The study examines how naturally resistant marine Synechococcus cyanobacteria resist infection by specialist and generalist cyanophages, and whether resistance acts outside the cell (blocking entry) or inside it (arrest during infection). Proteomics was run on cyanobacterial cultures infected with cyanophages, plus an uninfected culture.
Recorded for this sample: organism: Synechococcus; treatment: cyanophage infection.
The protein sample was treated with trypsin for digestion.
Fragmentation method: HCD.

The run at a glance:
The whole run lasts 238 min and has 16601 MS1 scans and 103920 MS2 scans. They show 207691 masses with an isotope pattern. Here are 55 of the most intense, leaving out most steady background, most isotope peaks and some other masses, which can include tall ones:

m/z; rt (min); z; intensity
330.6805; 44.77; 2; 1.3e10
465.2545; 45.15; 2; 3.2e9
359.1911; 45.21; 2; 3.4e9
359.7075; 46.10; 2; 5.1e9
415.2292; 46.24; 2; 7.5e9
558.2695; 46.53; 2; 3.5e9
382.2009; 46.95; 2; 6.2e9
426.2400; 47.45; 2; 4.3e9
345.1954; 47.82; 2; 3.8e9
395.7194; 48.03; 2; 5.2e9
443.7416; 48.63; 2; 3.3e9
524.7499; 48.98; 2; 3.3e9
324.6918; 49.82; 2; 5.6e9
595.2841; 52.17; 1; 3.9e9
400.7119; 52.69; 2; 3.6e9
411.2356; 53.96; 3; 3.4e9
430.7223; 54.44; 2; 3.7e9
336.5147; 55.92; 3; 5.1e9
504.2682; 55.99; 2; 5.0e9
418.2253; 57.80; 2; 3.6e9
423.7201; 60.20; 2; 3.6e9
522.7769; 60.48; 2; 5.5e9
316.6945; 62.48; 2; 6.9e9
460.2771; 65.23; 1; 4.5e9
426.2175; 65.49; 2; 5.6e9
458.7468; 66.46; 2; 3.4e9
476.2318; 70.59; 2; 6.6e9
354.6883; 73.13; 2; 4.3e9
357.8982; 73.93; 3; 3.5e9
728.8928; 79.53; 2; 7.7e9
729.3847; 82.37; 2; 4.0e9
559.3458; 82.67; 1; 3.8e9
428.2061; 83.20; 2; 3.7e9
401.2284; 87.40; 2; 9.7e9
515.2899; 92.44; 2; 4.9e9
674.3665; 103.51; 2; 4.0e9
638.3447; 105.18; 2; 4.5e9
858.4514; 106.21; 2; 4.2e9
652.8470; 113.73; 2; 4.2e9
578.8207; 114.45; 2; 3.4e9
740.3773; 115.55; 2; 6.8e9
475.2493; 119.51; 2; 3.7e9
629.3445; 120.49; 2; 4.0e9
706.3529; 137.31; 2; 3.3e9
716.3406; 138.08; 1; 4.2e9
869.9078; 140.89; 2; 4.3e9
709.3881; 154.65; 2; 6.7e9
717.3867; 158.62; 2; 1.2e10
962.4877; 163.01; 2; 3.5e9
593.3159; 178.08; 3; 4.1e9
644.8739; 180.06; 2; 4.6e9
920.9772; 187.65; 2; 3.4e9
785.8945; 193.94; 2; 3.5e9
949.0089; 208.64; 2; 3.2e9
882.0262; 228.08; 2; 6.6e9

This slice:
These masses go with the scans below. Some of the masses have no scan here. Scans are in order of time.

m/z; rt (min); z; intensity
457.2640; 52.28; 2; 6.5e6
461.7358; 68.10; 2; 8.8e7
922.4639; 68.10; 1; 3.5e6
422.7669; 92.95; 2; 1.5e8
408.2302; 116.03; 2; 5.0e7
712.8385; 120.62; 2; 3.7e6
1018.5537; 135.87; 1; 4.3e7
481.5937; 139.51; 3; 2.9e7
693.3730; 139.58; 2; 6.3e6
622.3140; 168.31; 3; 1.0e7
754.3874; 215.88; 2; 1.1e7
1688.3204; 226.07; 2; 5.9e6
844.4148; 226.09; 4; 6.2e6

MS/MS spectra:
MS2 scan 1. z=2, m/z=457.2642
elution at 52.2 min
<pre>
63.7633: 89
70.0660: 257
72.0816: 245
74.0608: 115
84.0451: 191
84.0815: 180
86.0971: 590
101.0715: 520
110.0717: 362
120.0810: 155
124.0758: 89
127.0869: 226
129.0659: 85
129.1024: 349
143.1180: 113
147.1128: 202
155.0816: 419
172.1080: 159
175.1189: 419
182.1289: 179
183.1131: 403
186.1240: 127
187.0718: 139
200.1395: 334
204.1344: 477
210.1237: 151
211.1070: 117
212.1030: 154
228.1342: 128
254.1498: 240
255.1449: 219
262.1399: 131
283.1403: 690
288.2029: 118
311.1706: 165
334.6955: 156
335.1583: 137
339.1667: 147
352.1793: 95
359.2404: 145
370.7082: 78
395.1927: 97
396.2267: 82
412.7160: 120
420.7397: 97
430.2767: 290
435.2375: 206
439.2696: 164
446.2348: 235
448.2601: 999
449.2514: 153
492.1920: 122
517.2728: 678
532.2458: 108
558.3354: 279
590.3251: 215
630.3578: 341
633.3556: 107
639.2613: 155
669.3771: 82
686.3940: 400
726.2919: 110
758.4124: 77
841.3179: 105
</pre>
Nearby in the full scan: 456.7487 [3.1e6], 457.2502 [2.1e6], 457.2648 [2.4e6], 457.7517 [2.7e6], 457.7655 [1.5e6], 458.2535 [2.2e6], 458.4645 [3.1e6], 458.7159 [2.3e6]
Plausible peptides:
#1 QVQQAAIR	0.99
Assignments:
72.0816: imm. V
84.0451: imm. Q-NH3
86.0971: imm. L/I
101.0715: a1
175.1189: y1
200.1395: a2
210.1237: b2-H2O
211.1070: b2-NH3
228.1342: b2
288.2029: y2
339.1667: b3-NH3
359.2404: y3
430.2767: y4
448.2601: parent-H2O++
558.3354: y5
686.3940: y6

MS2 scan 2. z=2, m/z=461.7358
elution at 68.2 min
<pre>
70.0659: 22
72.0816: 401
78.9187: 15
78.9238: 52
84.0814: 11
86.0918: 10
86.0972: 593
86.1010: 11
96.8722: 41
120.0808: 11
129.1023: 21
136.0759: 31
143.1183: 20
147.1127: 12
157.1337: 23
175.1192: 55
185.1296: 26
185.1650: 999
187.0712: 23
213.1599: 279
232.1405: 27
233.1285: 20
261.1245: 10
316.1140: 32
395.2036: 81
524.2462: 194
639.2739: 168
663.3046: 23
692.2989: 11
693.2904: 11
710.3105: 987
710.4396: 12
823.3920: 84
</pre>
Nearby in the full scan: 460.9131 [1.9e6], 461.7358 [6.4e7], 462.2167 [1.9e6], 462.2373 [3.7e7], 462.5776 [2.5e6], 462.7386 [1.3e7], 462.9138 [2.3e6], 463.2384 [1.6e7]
Plausible peptides:
#1 VIADEYGR	0.99
Assignments:
72.0816: imm. V
86.0972: imm. L/I
136.0759: imm. Y
157.1337: int IA-CO
175.1192: y1
185.1296: int IA
185.1650: a2
187.0712: int AD
213.1599: b2
232.1405: y2
316.1140: int ADE
395.2036: y3
524.2462: y4
639.2739: y5
692.2989: y6-H2O
693.2904: y6-NH3
710.3105: y6
823.3920: y7

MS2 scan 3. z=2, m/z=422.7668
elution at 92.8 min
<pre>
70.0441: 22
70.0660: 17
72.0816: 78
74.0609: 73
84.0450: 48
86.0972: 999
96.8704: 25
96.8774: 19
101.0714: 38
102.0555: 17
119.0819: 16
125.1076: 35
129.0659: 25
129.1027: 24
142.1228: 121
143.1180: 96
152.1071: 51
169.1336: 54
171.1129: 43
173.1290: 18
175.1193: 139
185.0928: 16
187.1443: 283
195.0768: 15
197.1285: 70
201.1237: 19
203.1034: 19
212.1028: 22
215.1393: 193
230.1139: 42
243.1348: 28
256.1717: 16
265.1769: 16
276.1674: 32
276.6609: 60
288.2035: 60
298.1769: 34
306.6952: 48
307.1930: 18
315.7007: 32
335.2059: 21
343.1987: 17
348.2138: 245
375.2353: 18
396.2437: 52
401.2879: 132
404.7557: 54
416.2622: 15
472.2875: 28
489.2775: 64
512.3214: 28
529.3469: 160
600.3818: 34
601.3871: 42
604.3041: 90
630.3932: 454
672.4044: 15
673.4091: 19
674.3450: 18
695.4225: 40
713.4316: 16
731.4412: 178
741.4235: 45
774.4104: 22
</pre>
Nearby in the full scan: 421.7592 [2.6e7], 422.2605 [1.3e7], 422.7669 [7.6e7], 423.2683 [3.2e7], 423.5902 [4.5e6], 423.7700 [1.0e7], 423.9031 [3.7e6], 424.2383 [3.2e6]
Plausible peptides:
#1 LTTQLIR	0.99
Assignments:
74.0609: imm. T
84.0450: imm. Q-NH3
86.0972: imm. L/I
101.0714: imm. Q
175.1193: y1
185.0928: int TT-H2O
187.1443: a2
197.1285: b2-H2O
203.1034: int TT
212.1028: int TQ-H2O
215.1393: b2
230.1139: int TQ
265.1769: y4++
288.2035: y2
298.1769: b3-H2O
306.6952: y5-H2O++
315.7007: y5++
343.1987: int TQL
401.2879: y3
512.3214: y4-NH3
529.3469: y4
630.3932: y5
713.4316: y6-H2O
731.4412: y6

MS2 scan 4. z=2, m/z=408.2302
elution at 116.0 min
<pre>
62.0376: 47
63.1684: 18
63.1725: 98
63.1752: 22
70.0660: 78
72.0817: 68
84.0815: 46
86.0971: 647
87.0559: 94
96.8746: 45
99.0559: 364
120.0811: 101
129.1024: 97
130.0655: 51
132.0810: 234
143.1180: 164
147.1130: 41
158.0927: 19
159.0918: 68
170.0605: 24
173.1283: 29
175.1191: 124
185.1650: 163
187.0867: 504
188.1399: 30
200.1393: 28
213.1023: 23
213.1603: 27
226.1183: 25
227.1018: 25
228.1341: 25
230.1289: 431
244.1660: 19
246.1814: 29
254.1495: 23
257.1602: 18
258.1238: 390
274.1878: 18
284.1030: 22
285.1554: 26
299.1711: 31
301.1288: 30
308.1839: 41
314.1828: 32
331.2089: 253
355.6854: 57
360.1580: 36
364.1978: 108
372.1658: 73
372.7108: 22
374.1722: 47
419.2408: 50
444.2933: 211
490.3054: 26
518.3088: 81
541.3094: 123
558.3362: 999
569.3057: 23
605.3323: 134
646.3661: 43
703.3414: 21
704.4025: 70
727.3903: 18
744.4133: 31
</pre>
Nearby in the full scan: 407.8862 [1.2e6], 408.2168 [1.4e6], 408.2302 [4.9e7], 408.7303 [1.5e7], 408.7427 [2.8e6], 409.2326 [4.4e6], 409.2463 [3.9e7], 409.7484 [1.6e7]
Plausible peptides:
#1 AWNLGVR	0.99
Assignments:
72.0817: imm. V
86.0971: imm. L/I
87.0559: imm. N
158.0927: y1-NH3
159.0918: imm. W
175.1191: y1
200.1393: int NL-CO
228.1341: int NL
230.1289: a2
257.1602: y2-NH3
258.1238: b2
274.1878: y2
285.1554: int NLG
301.1288: int WN
314.1828: y3-NH3
331.2089: y3
364.1978: y6-NH3++
372.1658: b3
372.7108: y6++
444.2933: y4
541.3094: y5-NH3
558.3362: y5
727.3903: y6-NH3
744.4133: y6

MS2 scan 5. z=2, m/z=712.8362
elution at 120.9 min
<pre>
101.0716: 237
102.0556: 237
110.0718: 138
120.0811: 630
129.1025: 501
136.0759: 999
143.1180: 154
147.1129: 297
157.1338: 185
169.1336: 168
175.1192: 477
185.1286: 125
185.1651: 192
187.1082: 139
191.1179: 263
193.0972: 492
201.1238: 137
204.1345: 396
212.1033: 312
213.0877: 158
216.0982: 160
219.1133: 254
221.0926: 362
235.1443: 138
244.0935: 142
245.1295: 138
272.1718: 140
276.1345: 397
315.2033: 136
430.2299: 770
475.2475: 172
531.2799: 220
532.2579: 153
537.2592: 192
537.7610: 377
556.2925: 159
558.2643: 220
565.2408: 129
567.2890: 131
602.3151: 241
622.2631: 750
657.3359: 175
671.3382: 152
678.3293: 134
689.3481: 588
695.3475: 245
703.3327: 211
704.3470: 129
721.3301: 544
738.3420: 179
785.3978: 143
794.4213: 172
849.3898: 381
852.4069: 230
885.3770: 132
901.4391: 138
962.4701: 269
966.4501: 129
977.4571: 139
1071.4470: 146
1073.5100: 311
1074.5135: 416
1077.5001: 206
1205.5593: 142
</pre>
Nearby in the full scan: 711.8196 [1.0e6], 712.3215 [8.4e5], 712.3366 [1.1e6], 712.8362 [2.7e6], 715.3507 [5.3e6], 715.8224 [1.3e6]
Plausible peptides: unassigned

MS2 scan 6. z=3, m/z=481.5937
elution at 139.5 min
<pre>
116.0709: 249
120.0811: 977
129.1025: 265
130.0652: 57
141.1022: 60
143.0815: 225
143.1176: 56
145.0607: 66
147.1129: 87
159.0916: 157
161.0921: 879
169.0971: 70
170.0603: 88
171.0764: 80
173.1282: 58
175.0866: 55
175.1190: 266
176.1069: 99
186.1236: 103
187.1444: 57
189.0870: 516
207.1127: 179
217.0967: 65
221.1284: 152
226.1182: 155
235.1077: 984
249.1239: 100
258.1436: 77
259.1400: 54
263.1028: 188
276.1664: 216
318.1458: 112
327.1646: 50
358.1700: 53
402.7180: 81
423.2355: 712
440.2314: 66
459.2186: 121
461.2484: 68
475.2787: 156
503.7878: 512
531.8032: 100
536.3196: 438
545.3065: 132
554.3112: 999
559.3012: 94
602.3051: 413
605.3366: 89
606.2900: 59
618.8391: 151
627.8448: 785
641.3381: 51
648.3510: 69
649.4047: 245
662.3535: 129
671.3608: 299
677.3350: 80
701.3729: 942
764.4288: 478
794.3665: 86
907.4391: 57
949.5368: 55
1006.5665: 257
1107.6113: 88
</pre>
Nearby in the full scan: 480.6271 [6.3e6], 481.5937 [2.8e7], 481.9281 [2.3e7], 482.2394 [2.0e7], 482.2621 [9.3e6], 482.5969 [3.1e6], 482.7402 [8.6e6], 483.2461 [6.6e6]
Plausible peptides:
#1 TSFTGK[+57.0215]DLLFTR	0.90
Assignments:
120.0811: imm. F
161.0921: a2
171.0764: b2-H2O
175.1190: y1
189.0870: b2
207.1127: int SF-CO
217.0967: int SF-H2O
221.1284: int FT-CO
235.1077: int SF
249.1239: int FT
259.1400: y2-NH3
276.1664: y2
318.1458: b3-H2O
358.1700: int GK[+57.0215]D
423.2355: y3
459.2186: int TGK[+57.0215]D
475.2787: y7++
503.7878: y8++
536.3196: y4
545.3065: y9-H2O++
554.3112: y9++
618.8391: y10-H2O++
627.8448: y10++
649.4047: y5
662.3535: y11-H2O++
671.3608: y11++
764.4288: y6
794.3665: b7
949.5368: y7
1006.5665: y8
1107.6113: y9

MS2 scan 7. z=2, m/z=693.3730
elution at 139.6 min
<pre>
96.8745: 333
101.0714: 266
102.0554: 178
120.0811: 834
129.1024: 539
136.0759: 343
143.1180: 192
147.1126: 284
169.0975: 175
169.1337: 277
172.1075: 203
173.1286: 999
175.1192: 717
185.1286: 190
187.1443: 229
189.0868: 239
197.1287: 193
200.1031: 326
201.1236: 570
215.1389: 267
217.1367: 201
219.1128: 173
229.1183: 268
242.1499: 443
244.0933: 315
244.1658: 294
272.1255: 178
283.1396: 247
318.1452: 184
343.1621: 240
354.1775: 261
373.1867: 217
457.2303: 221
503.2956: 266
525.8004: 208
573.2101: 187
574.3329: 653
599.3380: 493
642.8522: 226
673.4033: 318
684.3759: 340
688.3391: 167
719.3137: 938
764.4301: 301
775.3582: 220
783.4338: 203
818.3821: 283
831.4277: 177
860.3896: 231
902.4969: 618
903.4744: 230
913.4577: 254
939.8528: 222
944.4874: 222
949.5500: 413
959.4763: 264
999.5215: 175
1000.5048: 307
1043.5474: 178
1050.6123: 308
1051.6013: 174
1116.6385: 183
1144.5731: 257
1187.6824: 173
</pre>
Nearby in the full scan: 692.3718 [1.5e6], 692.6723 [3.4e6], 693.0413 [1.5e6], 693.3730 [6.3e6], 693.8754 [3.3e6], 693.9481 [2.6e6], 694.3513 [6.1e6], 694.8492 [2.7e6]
Relative to scan 6, this peptide measures about 57.03 Da lighter. Recurring here: scan 6's b2, y1 and y6. Shifted by that mass, divided by the ion's charge: scan 6's y8 to 949.5500, y9++ to 525.8004, y10++ to 599.3380, y11++ to 642.8522.
Plausible peptides:
#1 TSFTGKDLLFTR	0.99
Assignments:
120.0811: imm. F
175.1192: y1
189.0868: b2
318.1452: b3-H2O
525.8004: y9++
599.3380: y10++
642.8522: y11++
684.3759: parent-H2O++
764.4301: y6
949.5500: y8

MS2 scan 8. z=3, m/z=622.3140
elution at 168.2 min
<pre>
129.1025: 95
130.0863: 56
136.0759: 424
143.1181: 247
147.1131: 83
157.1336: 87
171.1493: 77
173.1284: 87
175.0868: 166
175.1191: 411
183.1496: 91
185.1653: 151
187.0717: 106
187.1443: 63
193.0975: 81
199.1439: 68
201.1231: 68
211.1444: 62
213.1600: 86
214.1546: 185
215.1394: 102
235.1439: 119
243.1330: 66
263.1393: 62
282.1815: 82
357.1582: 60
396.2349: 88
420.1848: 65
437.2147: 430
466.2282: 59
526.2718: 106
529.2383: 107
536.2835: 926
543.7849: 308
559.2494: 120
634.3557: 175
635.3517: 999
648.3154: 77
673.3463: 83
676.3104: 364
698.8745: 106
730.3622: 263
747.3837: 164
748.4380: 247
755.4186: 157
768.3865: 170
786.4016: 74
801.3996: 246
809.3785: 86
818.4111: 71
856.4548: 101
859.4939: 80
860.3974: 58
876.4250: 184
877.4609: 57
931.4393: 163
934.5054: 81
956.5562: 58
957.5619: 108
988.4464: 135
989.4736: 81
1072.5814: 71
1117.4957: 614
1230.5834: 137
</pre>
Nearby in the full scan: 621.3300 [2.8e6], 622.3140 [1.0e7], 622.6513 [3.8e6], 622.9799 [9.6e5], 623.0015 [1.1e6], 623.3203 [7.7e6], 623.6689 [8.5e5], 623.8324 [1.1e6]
Plausible peptides:
#1 YVEHFPSAGEIVVFDR	0.99
Assignments:
136.0759: imm. Y
171.1493: int VV-CO
175.1191: y1
185.1653: int IV-CO
187.0717: int GE
199.1439: int VV
213.1600: int IV
215.1394: int EI-CO
235.1439: a2
243.1330: int EI
263.1393: b2
420.1848: y3-NH3
437.2147: y3
466.2282: b8++
529.2383: b4
536.2835: y4
559.2494: b10++
635.3517: y5
648.3154: a5
676.3104: b5
748.4380: y6
860.3974: b7
931.4393: b8
934.5054: y8
988.4464: b9
1117.4957: b10
1230.5834: b11

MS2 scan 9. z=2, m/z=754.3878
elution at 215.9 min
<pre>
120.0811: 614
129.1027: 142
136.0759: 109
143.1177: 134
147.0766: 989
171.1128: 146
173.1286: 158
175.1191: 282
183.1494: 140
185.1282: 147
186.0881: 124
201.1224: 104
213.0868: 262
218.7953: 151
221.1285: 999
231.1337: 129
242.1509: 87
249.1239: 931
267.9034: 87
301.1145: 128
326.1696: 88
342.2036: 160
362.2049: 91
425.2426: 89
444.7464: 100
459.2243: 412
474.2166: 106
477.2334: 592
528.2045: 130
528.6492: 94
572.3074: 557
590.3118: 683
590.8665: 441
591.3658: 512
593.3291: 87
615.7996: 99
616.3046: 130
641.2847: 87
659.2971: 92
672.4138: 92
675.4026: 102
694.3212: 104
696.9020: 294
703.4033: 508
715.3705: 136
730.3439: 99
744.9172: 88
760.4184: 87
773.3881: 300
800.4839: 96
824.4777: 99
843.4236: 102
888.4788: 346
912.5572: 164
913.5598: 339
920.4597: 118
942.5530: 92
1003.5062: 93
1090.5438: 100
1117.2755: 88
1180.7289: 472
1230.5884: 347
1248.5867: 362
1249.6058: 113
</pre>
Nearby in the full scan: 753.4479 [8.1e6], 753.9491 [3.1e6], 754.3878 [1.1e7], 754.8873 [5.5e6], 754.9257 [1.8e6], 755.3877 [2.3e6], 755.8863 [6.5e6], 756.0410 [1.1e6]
Plausible peptides:
#1 TFIDLLGQDSTGLAG	0.99
Assignments:
120.0811: imm. F
143.1177: int LG-CO
147.0766: y2
171.1128: int LG
185.1282: int LA
186.0881: int GQ
221.1285: a2
242.1509: y3-H2O
249.1239: b2
301.1145: int GQD
342.2036: int IDL
362.2049: b3
459.2243: b4-H2O
477.2334: b4
572.3074: b5-H2O
590.3118: b5
675.4026: a6
703.4033: b6
730.3439: y8-H2O
760.4184: b7
888.4788: b8
1003.5062: b9
1090.5438: b10
1230.5884: b12-H2O
1248.5867: b12

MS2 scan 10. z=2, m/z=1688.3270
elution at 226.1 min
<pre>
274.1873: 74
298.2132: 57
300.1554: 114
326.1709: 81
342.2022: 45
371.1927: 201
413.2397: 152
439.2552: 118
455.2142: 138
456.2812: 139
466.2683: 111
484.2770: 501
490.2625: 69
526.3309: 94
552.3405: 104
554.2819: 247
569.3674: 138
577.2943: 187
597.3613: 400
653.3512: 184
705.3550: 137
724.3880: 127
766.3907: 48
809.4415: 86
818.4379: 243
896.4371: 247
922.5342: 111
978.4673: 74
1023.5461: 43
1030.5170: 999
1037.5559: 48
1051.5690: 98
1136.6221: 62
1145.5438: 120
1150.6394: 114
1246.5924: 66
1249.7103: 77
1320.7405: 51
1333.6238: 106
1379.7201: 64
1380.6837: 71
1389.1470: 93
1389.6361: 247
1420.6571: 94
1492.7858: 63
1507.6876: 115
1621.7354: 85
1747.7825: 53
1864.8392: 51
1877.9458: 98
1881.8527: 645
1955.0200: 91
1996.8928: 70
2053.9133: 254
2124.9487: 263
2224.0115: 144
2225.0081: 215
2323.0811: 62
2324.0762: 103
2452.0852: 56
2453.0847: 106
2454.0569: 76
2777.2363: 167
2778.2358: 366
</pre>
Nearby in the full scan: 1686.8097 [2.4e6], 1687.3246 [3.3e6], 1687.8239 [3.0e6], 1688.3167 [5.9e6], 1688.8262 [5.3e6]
Plausible peptides:
#1 ALADLLPDIEVVAGDPYNSSSTDPDLQSSEVR with an M+2 precursor	0.99
Assignments:
274.1873: y2
300.1554: int LAD
326.1709: int LPD
342.2022: int DLL
371.1927: b4
413.2397: int LADL
439.2552: int DLLP
455.2142: int PDIE
456.2812: a5
466.2683: b5-H2O
484.2770: b5
490.2625: y4
554.2819: int PDIEV
569.3674: a6
577.2943: y5
597.3613: b6
653.3512: int PDIEVV
705.3550: y6
809.4415: b8
818.4379: y7
922.5342: b9
1030.5170: y9
1051.5690: b10
1145.5438: y10
1150.6394: b11
1246.5924: y11
1249.7103: b12
1320.7405: b13
1333.6238: y12
1389.1470: y26++
1420.6571: y13
1492.7858: b15
1507.6876: y14
1621.7354: y15
1864.8392: y17-NH3
1881.8527: y17
1996.8928: y18
2053.9133: y19
2124.9487: y20
2224.0115: y21
2225.0081: y21 isotope
2323.0811: y22
2324.0762: y22 isotope

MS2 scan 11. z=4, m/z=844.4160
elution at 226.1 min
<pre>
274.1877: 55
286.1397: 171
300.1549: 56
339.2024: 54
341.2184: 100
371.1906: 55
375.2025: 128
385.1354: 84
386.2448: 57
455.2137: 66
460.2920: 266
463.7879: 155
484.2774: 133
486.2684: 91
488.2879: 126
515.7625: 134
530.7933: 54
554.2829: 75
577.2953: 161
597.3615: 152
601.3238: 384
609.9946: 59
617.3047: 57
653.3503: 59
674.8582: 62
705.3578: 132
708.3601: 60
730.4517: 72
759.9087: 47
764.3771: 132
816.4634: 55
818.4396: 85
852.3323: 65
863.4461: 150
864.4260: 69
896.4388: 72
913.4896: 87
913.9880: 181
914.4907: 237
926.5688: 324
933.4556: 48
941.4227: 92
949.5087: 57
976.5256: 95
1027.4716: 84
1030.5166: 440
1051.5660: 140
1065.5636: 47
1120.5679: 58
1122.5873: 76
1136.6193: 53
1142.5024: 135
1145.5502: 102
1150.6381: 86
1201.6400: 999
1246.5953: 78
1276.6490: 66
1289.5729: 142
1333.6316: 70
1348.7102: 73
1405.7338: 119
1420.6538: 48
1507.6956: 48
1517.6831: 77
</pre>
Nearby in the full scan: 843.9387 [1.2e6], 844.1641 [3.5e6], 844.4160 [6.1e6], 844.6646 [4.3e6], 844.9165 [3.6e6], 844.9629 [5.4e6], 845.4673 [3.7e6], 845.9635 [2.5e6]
Plausible peptides:
#1 ALADLLPDIEVVAGDPYNSSSTDPDLQSSEVR with an M+1 precursor	0.98
Assignments:
274.1877: y2
300.1549: int LAD
371.1906: b4
455.2137: int PDIE
484.2774: b5
515.7625: y9++
554.2829: int PDIEV
577.2953: y5
597.3615: b6
653.3503: int PDIEVV
705.3578: y6
818.4396: y7
933.4556: y8
941.4227: y17++
1030.5166: y9
1051.5660: b10
1145.5502: y10
1150.6381: b11
1246.5953: y11
1333.6316: y12
1420.6538: y13
1507.6956: y14

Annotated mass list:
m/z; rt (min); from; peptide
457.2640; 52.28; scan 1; QVQQAAIR
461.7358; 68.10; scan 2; VIADEYGR
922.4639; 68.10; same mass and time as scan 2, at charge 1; VIADEYGR
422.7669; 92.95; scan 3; LTTQLIR
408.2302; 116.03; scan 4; AWNLGVR
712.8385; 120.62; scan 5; unassigned
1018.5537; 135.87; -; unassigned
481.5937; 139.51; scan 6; TSFTGK[+57.0215]DLLFTR
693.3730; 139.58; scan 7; TSFTGKDLLFTR
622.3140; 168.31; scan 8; YVEHFPSAGEIVVFDR
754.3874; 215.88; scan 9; TFIDLLGQDSTGLAG
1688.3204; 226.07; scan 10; ALADLLPDIEVVAGDPYNSSSTDPDLQSSEVR with an M+2 precursor
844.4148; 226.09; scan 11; ALADLLPDIEVVAGDPYNSSSTDPDLQSSEVR with an M+1 precursor